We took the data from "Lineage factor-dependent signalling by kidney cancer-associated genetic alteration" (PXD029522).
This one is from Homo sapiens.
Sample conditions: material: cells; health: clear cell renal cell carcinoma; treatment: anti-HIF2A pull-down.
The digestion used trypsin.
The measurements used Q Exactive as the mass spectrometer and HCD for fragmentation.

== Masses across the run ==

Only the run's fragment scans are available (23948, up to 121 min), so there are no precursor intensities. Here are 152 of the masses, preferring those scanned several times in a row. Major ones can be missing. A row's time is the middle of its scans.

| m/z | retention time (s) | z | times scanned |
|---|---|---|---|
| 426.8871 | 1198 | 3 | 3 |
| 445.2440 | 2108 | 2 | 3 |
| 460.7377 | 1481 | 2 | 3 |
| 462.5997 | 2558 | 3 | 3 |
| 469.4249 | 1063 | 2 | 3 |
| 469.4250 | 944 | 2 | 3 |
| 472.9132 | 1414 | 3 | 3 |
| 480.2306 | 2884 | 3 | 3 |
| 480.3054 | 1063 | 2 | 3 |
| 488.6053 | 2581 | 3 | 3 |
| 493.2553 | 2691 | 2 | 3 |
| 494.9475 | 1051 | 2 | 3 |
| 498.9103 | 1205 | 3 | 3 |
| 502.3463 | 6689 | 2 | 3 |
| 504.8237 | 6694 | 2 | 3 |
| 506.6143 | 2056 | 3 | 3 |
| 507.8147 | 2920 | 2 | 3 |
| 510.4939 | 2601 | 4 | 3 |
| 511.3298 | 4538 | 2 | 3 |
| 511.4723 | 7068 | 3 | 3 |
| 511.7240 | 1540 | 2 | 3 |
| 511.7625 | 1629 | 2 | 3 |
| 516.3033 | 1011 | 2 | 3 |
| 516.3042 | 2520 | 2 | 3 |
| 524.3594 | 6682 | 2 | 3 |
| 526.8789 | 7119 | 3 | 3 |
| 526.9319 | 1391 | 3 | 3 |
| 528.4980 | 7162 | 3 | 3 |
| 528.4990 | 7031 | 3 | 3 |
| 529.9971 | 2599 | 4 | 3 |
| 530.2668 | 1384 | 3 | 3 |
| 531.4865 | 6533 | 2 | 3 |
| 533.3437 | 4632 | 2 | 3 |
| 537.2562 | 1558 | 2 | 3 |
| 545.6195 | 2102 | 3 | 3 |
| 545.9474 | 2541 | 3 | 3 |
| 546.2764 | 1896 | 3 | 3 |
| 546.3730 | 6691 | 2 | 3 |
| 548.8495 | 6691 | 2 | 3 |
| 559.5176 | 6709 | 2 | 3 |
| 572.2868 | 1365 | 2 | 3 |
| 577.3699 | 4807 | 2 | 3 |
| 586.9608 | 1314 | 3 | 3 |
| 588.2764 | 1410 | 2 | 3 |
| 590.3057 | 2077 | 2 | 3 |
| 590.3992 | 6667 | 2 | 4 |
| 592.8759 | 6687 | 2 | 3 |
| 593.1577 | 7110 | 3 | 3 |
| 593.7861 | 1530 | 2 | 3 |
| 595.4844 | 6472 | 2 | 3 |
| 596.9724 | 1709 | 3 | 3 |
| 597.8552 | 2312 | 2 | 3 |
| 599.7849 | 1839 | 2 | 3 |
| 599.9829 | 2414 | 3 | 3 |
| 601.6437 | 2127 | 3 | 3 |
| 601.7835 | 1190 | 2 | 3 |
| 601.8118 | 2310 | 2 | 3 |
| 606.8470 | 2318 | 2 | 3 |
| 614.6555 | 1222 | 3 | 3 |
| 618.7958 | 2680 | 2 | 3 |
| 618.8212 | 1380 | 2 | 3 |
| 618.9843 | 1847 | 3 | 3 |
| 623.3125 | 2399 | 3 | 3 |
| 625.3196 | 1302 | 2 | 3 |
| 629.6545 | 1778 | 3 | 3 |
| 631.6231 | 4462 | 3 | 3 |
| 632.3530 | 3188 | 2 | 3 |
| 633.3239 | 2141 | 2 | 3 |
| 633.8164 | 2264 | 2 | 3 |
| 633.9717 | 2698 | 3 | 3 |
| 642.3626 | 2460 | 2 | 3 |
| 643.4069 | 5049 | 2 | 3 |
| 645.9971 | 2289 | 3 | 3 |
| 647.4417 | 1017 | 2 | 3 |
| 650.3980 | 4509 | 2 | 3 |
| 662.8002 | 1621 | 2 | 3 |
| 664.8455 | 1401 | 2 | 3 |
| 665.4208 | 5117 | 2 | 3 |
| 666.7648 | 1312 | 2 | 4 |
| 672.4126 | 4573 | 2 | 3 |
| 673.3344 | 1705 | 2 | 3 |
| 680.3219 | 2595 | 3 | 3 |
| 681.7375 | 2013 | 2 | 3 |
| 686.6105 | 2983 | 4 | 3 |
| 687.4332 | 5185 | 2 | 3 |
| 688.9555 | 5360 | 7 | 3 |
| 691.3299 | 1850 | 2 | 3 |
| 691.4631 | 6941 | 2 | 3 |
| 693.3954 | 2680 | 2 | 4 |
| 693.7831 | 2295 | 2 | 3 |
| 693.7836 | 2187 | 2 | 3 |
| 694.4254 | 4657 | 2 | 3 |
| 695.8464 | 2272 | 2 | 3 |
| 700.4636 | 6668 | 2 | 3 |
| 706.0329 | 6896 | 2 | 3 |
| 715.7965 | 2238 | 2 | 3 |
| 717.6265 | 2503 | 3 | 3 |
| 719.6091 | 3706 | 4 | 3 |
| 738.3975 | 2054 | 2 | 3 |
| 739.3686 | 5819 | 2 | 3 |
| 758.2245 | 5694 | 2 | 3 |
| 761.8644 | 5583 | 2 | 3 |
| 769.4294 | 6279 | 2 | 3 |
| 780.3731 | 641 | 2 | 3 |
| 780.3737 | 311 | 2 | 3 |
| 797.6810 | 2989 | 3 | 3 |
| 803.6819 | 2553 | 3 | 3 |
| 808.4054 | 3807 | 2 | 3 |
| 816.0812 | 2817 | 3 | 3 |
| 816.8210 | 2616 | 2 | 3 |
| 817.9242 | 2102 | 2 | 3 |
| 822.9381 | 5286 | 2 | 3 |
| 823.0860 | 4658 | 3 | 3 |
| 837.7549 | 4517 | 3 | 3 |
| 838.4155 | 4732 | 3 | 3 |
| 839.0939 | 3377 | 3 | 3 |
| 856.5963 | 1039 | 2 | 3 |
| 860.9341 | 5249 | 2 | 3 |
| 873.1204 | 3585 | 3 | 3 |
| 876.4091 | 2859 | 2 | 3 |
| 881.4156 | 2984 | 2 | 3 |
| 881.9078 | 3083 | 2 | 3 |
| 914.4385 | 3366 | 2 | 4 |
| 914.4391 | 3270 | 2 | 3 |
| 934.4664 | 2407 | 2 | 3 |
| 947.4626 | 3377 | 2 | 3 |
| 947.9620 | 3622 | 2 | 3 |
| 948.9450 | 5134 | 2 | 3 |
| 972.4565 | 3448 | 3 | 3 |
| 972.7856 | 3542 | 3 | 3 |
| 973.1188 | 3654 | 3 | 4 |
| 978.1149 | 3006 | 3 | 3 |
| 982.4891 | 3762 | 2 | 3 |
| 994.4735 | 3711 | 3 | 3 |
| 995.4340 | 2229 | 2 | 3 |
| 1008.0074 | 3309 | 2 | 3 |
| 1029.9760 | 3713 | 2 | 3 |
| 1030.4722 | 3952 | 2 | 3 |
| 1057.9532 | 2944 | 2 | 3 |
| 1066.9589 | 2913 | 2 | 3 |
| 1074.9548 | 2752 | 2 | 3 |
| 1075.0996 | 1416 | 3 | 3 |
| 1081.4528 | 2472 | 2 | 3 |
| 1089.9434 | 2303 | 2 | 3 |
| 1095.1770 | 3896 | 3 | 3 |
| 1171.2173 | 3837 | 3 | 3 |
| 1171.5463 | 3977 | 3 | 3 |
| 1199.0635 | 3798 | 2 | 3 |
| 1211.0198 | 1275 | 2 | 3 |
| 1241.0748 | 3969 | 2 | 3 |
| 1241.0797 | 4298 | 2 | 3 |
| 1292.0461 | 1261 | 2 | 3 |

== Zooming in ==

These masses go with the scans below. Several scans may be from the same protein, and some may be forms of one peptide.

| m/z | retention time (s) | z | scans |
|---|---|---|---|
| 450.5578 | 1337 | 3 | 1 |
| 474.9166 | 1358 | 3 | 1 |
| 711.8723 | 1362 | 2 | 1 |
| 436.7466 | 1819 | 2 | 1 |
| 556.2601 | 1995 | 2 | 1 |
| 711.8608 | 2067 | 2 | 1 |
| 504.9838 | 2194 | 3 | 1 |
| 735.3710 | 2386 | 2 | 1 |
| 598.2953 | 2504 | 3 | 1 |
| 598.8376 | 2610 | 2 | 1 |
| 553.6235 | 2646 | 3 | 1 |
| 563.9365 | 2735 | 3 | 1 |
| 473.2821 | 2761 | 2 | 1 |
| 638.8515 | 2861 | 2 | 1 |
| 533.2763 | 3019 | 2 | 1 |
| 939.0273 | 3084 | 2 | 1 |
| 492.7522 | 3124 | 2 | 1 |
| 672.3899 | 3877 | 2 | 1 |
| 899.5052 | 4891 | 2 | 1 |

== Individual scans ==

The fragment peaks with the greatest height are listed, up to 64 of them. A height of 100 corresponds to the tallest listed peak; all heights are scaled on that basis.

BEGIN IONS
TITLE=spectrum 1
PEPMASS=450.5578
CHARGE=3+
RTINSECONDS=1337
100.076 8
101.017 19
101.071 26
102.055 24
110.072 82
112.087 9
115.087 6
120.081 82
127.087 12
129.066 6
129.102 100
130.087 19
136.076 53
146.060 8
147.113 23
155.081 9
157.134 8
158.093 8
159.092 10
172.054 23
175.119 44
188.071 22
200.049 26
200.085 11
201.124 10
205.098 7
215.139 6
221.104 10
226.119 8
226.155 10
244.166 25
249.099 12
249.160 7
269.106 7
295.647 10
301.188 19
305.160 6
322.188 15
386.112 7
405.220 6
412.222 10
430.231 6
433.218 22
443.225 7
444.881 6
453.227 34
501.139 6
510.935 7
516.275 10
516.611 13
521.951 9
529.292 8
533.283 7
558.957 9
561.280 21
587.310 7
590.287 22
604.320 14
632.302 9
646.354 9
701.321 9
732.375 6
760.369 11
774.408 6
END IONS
Sequence: RFEQAQHMFR
Probability: 99%
Alternatives: none
Explained peaks:
ion	m/z
y1	175.119
y2	322.188
y3	453.227
y4	590.287
y4^2	295.647
b3	433.218
b4	561.280
b6	760.369
y1-NH3	158.093
y2-NH3	305.160
y5-NH3	701.321
a3	405.220
a4	533.283
a6	732.375
prec-NH3^3	444.881
imm(Q)	101.071
imm(E)	102.055
imm(H)	110.072
imm(R-NH3)	112.087
imm(F)	120.081

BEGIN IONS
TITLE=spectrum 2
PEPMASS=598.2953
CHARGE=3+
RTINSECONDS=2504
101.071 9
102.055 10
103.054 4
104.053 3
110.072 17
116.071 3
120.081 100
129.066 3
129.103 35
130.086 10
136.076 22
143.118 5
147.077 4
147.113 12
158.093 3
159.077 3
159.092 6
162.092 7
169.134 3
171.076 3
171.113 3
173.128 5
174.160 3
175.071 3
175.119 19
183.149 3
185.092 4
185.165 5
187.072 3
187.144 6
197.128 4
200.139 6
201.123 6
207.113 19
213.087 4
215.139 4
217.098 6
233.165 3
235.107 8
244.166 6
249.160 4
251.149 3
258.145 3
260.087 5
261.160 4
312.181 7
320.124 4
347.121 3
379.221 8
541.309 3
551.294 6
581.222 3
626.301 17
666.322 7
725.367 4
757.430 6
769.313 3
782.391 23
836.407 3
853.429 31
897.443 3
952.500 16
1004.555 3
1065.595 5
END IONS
Sequence: FSSSGDFLVAGVGQEHR
Probability: 99%
Alternatives: none
Explained peaks:
ion	m/z
y1	175.119
y2	312.181
y5	626.301
y6	725.367
y7	782.391
y8	853.429
y9	952.500
b2	235.107
b6	581.222
y1-NH3	158.093
y8-NH3	836.407
b2-H2O	217.098
a2	207.113
int AG	129.066
int VA-CO	143.118
int SS-CO	147.077
int VA	171.113
int SS	175.071
int FL-CO	233.165
int SGD	260.087
int FL	261.160
int GDF	320.124
int SSGD	347.121
imm(Q)	101.071
imm(E)	102.055
imm(H)	110.072
imm(F)	120.081

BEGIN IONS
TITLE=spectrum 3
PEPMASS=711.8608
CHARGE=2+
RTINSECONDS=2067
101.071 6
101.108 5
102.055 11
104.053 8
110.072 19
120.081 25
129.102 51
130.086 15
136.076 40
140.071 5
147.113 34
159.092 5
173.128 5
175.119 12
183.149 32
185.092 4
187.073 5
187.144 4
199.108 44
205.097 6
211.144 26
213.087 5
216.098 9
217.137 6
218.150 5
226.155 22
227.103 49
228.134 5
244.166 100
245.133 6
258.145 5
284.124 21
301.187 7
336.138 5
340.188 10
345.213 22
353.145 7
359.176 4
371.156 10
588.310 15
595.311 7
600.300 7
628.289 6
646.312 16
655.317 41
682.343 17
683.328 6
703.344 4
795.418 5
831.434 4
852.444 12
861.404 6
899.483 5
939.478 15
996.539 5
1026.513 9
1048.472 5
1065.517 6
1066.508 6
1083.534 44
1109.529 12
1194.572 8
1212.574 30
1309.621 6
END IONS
Sequence: LPEGSSGLSSYTPK
Probability: 99%
Alternatives: none
Explained peaks:
ion	m/z
y1	147.113
y2	244.166
y3	345.213
y5	595.311
y6	682.343
y7	795.418
y8	852.444
y9	939.478
y10	1026.513
y11	1083.534
y12	1212.574
y13	1309.621
y13^2	655.317
b2	211.144
b3	340.188
b7	628.289
y1-H2O	129.102
y1-NH3	130.086
y2-H2O	226.155
y11-H2O	1065.517
y11-NH3	1066.508
y12-H2O	1194.572
y13-H2O^2	646.312
a2	183.149
a7	600.300
prec-NH3^2	703.344
int EG	187.073
int TP	199.108
int PE	227.103
int SGL	258.145
int PEG	284.124
int PEGS	371.156
imm(K)	101.108
imm(E)	102.055
imm(Y)	136.076

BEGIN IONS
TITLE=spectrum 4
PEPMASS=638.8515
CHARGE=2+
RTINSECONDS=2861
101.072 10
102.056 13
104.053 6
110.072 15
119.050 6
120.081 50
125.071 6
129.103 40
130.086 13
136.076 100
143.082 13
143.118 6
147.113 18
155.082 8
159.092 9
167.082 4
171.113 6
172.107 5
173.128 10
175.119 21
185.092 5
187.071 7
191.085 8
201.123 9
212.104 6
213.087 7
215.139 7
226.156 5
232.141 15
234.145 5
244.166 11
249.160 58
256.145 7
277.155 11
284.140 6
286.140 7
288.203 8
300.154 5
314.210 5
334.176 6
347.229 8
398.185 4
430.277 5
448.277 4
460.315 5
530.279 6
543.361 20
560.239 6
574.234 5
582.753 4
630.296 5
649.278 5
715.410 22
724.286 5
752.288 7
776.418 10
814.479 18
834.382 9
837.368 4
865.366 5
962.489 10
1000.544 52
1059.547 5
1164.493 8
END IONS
Sequence: YIGEVGDIVVGR
Probability: 99%
Alternatives: none
Explained peaks:
ion	m/z
y1	175.119
y2	232.141
y4	430.277
y5	543.361
y7	715.410
y8	814.479
y10	1000.544
b2	277.155
b3	334.176
a2	249.160
int IG-CO	143.118
int IG	171.113
int GE	187.071
int GEV	286.140
int IGE	300.154
imm(E)	102.056
imm(Y)	136.076

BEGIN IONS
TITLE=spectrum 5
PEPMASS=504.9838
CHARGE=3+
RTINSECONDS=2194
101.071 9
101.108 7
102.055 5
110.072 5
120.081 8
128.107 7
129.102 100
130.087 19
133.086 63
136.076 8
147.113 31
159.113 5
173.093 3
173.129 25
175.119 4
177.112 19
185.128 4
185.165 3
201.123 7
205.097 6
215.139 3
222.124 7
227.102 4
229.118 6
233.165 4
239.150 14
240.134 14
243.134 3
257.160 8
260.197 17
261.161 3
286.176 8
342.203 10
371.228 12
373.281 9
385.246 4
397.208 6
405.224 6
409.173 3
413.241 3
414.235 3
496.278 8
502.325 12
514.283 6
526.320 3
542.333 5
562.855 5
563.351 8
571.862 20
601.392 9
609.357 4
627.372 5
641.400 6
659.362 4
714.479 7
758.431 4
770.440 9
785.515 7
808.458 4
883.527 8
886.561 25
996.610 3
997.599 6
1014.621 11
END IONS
Sequence: Q[Deamidated]IKKQTALVELLK
Probability: 98%
Alternatives: none
Explained peaks:
ion	m/z
y1	147.113
y2	260.197
y3	373.281
y4	502.325
y5	601.392
y6	714.479
y7	785.515
y8	886.561
y9	1014.621
y10^2	571.862
b2	243.134
b3	371.228
y1-H2O	129.102
y1-NH3	130.087
y9-H2O	996.610
y9-NH3	997.599
y10-H2O^2	562.855
y10-NH3^2	563.351
b3-H2O^2	177.112
a1	102.055
a2	215.139
int TAL	286.176
int LVE	342.203
int TALV	385.246
int ALVE	413.241
int QTAL	414.235
imm(Q)	101.071
imm(K)	101.108

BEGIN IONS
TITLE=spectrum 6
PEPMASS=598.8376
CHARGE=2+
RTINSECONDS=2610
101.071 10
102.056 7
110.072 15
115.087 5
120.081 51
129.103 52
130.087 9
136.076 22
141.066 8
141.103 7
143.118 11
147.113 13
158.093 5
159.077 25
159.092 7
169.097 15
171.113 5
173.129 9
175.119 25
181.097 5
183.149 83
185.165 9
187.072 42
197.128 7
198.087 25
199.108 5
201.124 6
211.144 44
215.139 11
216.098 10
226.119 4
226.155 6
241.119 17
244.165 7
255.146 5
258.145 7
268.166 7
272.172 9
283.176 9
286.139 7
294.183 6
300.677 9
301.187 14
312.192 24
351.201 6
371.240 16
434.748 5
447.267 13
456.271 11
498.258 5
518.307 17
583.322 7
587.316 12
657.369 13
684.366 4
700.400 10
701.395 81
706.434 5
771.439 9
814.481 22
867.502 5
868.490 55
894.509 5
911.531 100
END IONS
Sequence: GTGLPAITDVPR
Probability: 99%
Alternatives: none
Explained peaks:
ion	m/z
y1	175.119
y2	272.172
y3	371.240
y5	587.316
y6	700.400
y7	771.439
y8	868.490
y8^2	434.748
b2	159.077
b3	216.098
y1-NH3	158.093
y2-NH3	255.146
b2-H2O	141.066
b3-H2O	198.087
int GLP	268.166
int PAITD	498.258

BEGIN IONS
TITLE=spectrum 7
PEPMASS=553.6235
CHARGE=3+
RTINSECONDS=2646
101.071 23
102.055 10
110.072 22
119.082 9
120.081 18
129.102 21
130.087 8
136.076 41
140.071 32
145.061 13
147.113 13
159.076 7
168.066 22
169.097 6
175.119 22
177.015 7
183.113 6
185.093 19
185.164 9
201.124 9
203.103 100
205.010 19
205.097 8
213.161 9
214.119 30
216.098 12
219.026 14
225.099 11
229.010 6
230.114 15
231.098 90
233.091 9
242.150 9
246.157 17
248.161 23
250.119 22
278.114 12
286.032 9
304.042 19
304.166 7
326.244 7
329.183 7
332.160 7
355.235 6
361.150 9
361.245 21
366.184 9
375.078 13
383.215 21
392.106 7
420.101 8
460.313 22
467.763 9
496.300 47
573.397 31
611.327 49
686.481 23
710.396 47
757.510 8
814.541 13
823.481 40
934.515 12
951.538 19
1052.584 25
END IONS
Sequence: TEVNYTQLVDLHAR
Probability: 99%
Alternatives: none
Explained peaks:
ion	m/z
y1	175.119
y2	246.157
y3	383.215
y4	496.300
y5	611.327
y6	710.396
y7	823.481
y8	951.538
y9	1052.584
b2	231.098
y8-NH3	934.515
y8-NH3^2	467.763
a2	203.103
int LV-CO	185.164
int LV	213.161
int VN	214.119
int TQ	230.114
int QL	242.150
int NY-CO	250.119
int NY	278.114
imm(Q)	101.071
imm(E)	102.055
imm(H)	110.072
imm(Y)	136.076

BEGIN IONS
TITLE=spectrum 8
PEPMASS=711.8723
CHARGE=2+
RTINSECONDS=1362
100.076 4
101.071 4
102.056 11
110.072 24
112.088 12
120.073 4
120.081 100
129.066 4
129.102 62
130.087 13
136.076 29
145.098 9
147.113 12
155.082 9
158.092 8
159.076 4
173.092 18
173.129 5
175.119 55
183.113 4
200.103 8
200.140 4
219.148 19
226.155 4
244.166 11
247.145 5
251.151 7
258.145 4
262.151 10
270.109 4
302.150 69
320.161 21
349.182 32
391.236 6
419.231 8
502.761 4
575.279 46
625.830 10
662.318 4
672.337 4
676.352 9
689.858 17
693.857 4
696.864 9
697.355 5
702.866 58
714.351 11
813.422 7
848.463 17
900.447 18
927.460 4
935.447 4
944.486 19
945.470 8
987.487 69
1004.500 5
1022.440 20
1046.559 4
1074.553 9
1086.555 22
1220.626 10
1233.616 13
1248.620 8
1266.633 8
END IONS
Sequence: ATFVSSVRPESSR
Probability: 99%
Alternatives: none
Explained peaks:
ion	m/z
y1	175.119
y2	262.151
y3	349.182
y5	575.279
y9^2	502.761
y11^2	625.830
y12^2	676.352
b2	173.092
b3	320.161
b4	419.231
b8	848.463
b10	1074.553
b12	1248.620
y1-NH3	158.092
y6-NH3	714.351
y7-NH3	813.422
y8-NH3	900.447
y9-NH3	987.487
y10-NH3	1086.555
y11-NH3	1233.616
b2-H2O	155.082
b3-H2O	302.150
a2	145.098
a4	391.236
a10	1046.559
a12	1220.626
prec-H2O^2	702.866
int FV-CO	219.148
int FV	247.145
imm(E)	102.056
imm(R-NH3)	112.088
imm(F)	120.081

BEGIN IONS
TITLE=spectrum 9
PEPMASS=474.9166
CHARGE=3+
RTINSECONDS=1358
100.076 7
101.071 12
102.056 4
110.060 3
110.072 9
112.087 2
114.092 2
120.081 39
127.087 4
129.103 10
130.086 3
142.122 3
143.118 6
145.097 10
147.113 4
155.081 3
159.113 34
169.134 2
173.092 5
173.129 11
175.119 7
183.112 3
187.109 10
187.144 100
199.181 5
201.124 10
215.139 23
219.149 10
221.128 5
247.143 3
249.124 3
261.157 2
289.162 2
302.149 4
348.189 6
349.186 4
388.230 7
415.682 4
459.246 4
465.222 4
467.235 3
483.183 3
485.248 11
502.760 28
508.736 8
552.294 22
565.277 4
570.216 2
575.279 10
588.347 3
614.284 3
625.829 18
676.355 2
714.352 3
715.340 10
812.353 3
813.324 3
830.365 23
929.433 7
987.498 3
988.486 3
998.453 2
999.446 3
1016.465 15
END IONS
Same neutral mass as scan 8, at another charge and at about the same time. Shared peaks include scan 8's b2, y1, y3, y5, y9^2, y11^2 and y12^2.
Sequence: ATFVSSVRPESSR
Probability: 99%
Alternatives: none
Explained peaks:
ion	m/z
y1	175.119
y3	349.186
y5	575.279
y8^2	459.246
y9^2	502.760
y10^2	552.294
y11^2	625.829
y12^2	676.355
b2	173.092
y6-NH3	714.352
b2-H2O	155.081
b3-H2O	302.149
a2	145.097
imm(E)	102.056
imm(R-NH3)	112.087
imm(F)	120.081

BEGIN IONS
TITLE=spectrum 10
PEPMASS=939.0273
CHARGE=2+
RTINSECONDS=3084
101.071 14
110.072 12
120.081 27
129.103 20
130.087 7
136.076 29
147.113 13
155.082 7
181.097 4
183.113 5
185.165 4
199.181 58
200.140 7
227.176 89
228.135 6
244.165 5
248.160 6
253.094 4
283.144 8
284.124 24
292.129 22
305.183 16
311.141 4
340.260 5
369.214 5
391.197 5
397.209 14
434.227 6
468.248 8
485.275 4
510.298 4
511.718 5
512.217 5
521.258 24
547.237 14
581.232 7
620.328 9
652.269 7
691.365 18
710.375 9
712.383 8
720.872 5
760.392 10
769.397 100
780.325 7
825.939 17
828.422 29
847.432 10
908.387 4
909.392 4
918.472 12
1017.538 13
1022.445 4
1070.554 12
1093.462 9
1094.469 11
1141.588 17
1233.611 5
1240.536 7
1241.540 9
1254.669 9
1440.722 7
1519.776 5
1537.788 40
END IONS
Sequence: LLLPGELAK[Glutaryl]HAVSEGTK
Probability: 90%
Alternatives: none
Explained peaks:
ion	m/z
y1	147.113
y2	248.160
y3	305.183
y4	434.227
y5	521.258
y6	620.328
y7	691.365
y8	828.422
y9	1070.554
y10	1141.588
y11	1254.669
y13^2	720.872
y14	1537.788
y14^2	769.397
y15^2	825.939
b2	227.176
b3	340.260
y1-H2O	129.103
y1-NH3	130.087
y14-H2O	1519.776
y14-H2O^2	760.392
a2	199.181
int PG	155.082
int PGE	284.124
int LPGE	397.209
int PGELA	468.248
int PGELAK[Glutaryl]	710.375
imm(H)	110.072

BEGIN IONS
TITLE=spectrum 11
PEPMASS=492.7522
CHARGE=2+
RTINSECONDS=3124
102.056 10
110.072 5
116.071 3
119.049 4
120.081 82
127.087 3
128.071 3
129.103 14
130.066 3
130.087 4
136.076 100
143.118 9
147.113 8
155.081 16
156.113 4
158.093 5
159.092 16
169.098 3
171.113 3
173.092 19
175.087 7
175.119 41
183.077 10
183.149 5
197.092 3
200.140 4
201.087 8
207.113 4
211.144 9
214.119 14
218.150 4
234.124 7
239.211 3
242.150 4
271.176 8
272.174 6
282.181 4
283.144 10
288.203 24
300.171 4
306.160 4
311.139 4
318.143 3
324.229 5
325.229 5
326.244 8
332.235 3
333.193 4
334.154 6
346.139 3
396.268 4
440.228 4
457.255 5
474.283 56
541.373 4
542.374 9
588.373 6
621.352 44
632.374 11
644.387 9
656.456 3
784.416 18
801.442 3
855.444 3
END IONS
Sequence: EAYFWLR
Probability: 99%
Alternatives: none
Explained peaks:
ion	m/z
y1	175.119
y2	288.203
y3	474.283
y4	621.352
y5	784.416
y6	855.444
b2	201.087
y1-NH3	158.093
y2-NH3	271.176
y3-NH3	457.255
b2-H2O	183.077
b3-H2O	346.139
a1	102.056
a2	173.092
int WL-CO	272.174
int YF-CO	283.144
int WL	300.171
int FW-CO	306.160
int YF	311.139
int FW	334.154
imm(F)	120.081
imm(Y)	136.076
imm(W)	159.092

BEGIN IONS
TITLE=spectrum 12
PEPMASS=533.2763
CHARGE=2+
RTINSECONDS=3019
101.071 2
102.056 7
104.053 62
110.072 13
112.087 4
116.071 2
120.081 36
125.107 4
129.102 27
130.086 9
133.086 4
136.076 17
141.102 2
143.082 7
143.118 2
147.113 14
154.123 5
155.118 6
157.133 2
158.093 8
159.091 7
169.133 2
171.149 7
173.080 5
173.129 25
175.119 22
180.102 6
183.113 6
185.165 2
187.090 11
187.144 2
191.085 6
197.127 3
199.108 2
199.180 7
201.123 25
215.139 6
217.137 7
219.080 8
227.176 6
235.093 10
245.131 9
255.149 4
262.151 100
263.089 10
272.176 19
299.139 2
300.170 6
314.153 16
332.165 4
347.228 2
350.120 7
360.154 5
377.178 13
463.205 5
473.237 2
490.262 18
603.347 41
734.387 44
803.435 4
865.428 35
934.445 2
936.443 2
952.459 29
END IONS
Sequence: LSMMLLDSR
Probability: 99%
Alternatives: none
Explained peaks:
ion	m/z
y1	175.119
y2	262.151
y3	377.178
y4	490.262
y5	603.347
y6	734.387
y7	865.428
y8	952.459
b2	201.123
b3	332.165
b4	463.205
y1-NH3	158.093
y3-NH3	360.154
y4-NH3	473.237
y8-H2O	934.445
b2-H2O	183.113
b3-H2O	314.153
a2	173.129
int SM-CO	191.085
int LL-CO	199.180
int ML-CO	217.137
int SM	219.080
int LL	227.176
int MM-CO	235.093
int ML	245.131
int MM	263.089
int SMM	350.120
imm(M)	104.053
imm(R-NH3)	112.087

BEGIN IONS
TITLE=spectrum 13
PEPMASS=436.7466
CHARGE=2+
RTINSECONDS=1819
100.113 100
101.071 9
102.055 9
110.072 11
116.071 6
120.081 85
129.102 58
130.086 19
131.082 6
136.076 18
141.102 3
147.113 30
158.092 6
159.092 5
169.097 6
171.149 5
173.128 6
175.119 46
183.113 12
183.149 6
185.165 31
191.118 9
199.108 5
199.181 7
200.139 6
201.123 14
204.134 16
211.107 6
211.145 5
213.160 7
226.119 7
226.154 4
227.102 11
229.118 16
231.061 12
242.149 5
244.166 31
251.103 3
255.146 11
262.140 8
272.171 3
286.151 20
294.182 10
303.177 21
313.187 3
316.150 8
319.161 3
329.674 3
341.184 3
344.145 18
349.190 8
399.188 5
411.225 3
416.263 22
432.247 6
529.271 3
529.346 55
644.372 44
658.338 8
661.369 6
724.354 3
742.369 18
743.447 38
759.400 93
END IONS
Sequence: LDDLLQR
Probability: 35%
Alternatives: IDDLIQR [30%]; LDDILQR [30%]
The I/L forms fit the peaks equally well.
Explained peaks (best match):
ion	m/z
y1	175.119
y2	303.177
y3	416.263
y4	529.346
y5	644.372
y6	759.400
b2	229.118
b3	344.145
y1-NH3	158.092
y2-NH3	286.151
y6-NH3	742.369
b2-H2O	211.107
a2	201.123
a3	316.150
imm(Q)	101.071

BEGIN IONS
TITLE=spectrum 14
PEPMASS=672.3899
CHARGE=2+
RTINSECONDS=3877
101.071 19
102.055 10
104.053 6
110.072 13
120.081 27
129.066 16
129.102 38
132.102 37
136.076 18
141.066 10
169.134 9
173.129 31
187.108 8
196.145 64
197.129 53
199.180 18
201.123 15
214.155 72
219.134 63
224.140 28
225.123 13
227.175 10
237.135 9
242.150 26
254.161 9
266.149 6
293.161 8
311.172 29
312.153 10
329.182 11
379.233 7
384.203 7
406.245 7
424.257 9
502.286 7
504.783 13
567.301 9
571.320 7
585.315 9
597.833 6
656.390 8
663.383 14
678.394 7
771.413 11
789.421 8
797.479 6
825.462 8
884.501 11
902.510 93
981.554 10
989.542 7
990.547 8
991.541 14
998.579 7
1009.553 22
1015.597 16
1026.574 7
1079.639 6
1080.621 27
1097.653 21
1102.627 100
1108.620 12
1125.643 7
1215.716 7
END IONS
Sequence: QLSLPRFPSVSL
Probability: 99%
Alternatives: none
Explained peaks:
ion	m/z
y1	132.102
y2	219.134
y5	502.286
y8	902.510
y9	1015.597
y10	1102.627
y11	1215.716
b2	242.150
b3	329.182
b9	1026.574
b10	1125.643
y2-H2O	201.123
y8-H2O	884.501
b2-H2O	224.140
b2-NH3	225.123
b3-H2O	311.172
b3-NH3	312.153
b4-H2O	424.257
b6-NH3	678.394
b7-NH3	825.462
b9-NH3	1009.553
b9-H2O^2	504.783
b10-NH3	1108.620
b11-H2O^2	597.833
a1	101.071
a2	214.155
a9	998.579
a10	1097.653
prec-H2O^2	663.383
int SV	187.108
int PR	254.161
int PRFPS	585.315
imm(F)	120.081

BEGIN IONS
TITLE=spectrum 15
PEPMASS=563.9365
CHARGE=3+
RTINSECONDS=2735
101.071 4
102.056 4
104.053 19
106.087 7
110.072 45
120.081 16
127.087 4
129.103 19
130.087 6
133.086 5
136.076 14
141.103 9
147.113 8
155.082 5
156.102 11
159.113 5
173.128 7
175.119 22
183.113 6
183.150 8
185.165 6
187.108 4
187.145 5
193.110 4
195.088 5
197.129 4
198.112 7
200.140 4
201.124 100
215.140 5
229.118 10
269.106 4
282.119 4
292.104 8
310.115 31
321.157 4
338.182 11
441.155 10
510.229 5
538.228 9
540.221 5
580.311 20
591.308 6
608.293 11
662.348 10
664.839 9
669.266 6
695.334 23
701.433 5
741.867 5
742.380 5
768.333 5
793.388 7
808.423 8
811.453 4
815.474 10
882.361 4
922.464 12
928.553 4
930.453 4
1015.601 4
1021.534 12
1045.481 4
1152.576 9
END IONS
Sequence: DIDGHMVNLDK[Glutaryl]YR
Probability: 90%
Alternatives: none
Explained peaks:
ion	m/z
y1	175.119
y2	338.182
y3	580.311
y4	695.334
y5	808.423
y6	922.464
y7	1021.534
y8	1152.576
b2	229.118
b5	538.228
b6	669.266
b7	768.333
y2-NH3	321.157
a2	201.124
a5	510.229
int GH	195.088
int HM	269.106
int DGH	310.115
int DGHM	441.155
imm(M)	104.053
imm(H)	110.072
imm(Y)	136.076

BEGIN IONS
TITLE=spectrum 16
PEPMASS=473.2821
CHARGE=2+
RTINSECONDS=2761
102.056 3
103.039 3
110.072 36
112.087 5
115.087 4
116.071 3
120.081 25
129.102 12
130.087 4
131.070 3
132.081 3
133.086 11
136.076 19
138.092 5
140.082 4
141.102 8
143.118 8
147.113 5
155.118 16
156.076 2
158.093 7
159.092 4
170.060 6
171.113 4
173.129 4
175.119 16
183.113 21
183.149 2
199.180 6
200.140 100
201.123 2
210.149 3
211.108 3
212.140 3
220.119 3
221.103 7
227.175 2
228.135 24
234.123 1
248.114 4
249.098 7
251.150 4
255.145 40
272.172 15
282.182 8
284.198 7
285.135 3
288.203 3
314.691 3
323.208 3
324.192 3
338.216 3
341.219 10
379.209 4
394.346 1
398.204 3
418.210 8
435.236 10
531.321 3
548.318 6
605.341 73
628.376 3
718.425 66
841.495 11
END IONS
Sequence: NLLGLYPR
Probability: 99%
Alternatives: none
Explained peaks:
ion	m/z
y1	175.119
y2	272.172
y3	435.236
y4	548.318
y5	605.341
y6	718.425
b2	228.135
b3	341.219
y1-NH3	158.093
y2-NH3	255.145
y3-NH3	418.210
b2-NH3	211.108
b3-H2O	323.208
b3-NH3	324.192
a2	200.140
int LG-CO	143.118
int LG	171.113
int LL-CO	199.180
int LL	227.175
int LLG	284.198
imm(R-NH3)	112.087
imm(Y)	136.076

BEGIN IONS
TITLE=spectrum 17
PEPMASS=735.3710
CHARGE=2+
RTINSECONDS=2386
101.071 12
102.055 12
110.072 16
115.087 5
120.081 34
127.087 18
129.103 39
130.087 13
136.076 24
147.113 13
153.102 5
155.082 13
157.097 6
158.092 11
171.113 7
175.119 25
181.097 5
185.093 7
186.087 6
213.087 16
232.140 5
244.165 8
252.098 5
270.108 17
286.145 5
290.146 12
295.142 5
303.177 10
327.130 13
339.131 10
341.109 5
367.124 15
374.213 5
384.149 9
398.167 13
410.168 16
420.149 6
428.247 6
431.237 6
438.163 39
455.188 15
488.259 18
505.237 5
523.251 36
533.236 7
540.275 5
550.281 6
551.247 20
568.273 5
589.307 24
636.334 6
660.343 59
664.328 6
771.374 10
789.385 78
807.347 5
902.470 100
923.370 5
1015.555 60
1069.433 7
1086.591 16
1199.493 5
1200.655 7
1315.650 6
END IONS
Sequence: GPDNALLEATGGAAGR
Probability: 99%
Alternatives: none
Explained peaks:
ion	m/z
y1	175.119
y2	232.140
y3	303.177
y4	374.213
y5	431.237
y6	488.259
y7	589.307
y8	660.343
y9	789.385
y10	902.470
y11	1015.555
y12	1086.591
y14	1315.650
b2	155.082
b3	270.108
b4	384.149
b5	455.188
b6	568.273
y1-NH3	158.092
y9-H2O	771.374
b3-H2O	252.098
b4-NH3	367.124
b5-NH3	438.163
b6-NH3	551.247
b7-NH3	664.328
a2	127.087
a6	540.275
int PD-CO	185.093
int NA	186.087
int PD	213.087
int PDN	327.130
int PDNA	398.167
imm(E)	102.055

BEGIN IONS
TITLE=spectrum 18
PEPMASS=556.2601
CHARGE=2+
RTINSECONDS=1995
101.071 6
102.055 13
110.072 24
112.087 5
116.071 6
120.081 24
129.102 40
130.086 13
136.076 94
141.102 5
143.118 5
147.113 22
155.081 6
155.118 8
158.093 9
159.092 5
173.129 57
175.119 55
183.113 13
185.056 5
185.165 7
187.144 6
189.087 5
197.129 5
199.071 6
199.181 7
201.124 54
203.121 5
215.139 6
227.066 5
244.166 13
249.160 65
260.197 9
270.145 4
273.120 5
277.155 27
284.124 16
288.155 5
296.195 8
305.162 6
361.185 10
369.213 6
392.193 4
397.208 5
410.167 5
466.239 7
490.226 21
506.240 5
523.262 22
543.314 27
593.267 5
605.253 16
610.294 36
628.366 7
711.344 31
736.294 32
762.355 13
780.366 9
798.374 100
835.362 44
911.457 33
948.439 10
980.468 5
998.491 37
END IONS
Sequence: YLVMDEADR
Probability: 99%
Alternatives: none
Explained peaks:
ion	m/z
y1	175.119
y3	361.185
y4	490.226
y5	605.253
y6	736.294
y7	835.362
y8	948.439
b2	277.155
y1-NH3	158.093
y2-NH3	273.120
a2	249.160
imm(E)	102.055
imm(R-NH3)	112.087
imm(Y)	136.076
Another precursor seems to contribute: ISISTSGGSFR/2 at m/z 556.29, with b2 201.124, y4 466.239, y5 523.262, y6 610.294, y7 711.344, y8 798.374, y9 911.457, y10 998.491

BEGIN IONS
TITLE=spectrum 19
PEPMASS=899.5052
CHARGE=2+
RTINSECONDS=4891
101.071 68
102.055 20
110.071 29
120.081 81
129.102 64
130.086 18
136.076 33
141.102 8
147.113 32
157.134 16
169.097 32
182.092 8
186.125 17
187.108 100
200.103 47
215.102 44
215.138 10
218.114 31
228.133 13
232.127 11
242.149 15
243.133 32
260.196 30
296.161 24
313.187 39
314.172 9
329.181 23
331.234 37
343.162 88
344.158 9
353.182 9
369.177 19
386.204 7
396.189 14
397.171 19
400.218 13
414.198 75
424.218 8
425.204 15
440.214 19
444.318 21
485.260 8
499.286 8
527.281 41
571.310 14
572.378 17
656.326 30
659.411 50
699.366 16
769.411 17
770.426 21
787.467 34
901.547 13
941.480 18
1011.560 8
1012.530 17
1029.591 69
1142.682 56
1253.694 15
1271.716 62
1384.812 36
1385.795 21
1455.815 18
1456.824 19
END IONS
Sequence: N[Deamidated]VQALEIELQSQLALK
Probability: 95%
Alternatives: none
Explained peaks:
ion	m/z
y1	147.113
y2	260.196
y3	331.234
y4	444.318
y5	572.378
y6	659.411
y7	787.467
y9	1029.591
y10	1142.682
y11	1271.716
y12	1384.812
b2	215.102
b3	343.162
b4	414.198
b5	527.281
b6	656.326
b7	769.411
y1-H2O	129.102
y1-NH3	130.086
y11-H2O	1253.694
b4-H2O	396.189
b4-NH3	397.171
a2	187.108
a4	386.204
a5	499.286
int QA	200.103
int LE-CO	215.138
int VQ	228.133
int LQ	242.149
int LE	243.133
int ALE-H2O	296.161
int QAL	313.187
int ALE	314.172
int LQS	329.181
int QSQ	344.158
int SQLA	400.218
int LEIE	485.260
imm(Q)	101.071
imm(E)	102.055

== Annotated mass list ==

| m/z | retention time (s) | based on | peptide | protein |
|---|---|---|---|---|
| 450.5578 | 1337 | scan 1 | RFEQAQHMFR | PARD3 |
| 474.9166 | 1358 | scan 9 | ATFVSSVRPESSR | TPRN |
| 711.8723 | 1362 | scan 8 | ATFVSSVRPESSR | TPRN |
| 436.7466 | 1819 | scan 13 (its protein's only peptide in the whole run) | LDDLLQR (I or L uncertain) | CAD (or a close relative) (rests on one peptide) |
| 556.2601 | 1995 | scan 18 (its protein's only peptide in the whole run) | YLVMDEADR | DDX47 (rests on one peptide) |
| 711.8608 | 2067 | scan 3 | LPEGSSGLSSYTPK | TPRN |
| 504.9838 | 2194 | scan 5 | Q[Deamidated]IKKQTALVELLK | ALB of Bos taurus, a contaminant |
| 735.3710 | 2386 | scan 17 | GPDNALLEATGGAAGR | KCTD10 |
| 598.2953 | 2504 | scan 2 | FSSSGDFLVAGVGQEHR | RRP9 |
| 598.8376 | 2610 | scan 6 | GTGLPAITDVPR | RUNX2 |
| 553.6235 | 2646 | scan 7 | TEVNYTQLVDLHAR | GPX4 |
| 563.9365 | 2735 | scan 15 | DIDGHMVNLDK[Glutaryl]YR | GPX4 |
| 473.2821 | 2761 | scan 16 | NLLGLYPR | TP53BP2 (or a close relative) |
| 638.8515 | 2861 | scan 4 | YIGEVGDIVVGR | EXOSC2 |
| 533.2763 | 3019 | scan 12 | LSMMLLDSR | NOL6 |
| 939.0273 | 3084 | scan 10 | LLLPGELAK[Glutaryl]HAVSEGTK | H2BC5 (or a close relative) |
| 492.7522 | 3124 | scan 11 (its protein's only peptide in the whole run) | EAYFWLR | STT3B (rests on one peptide) |
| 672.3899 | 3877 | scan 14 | QLSLPRFPSVSL | PRR4 |
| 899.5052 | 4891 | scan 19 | N[Deamidated]VQALEIELQSQLALK | KRT10 (or a close relative), a contaminant |

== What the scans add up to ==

- Scans 3, 8 and 9: 2 peptides of Taperin (TPRN, Q4KMQ1). These scans cover residues 637-663 of its 711 residues.
- Scans 7 and 15: 2 peptides of Phospholipid hydroperoxide glutathione peroxidase GPX4 (GPX4, P36969). These scans cover residues 48-60 and 76-89 of its 197 residues.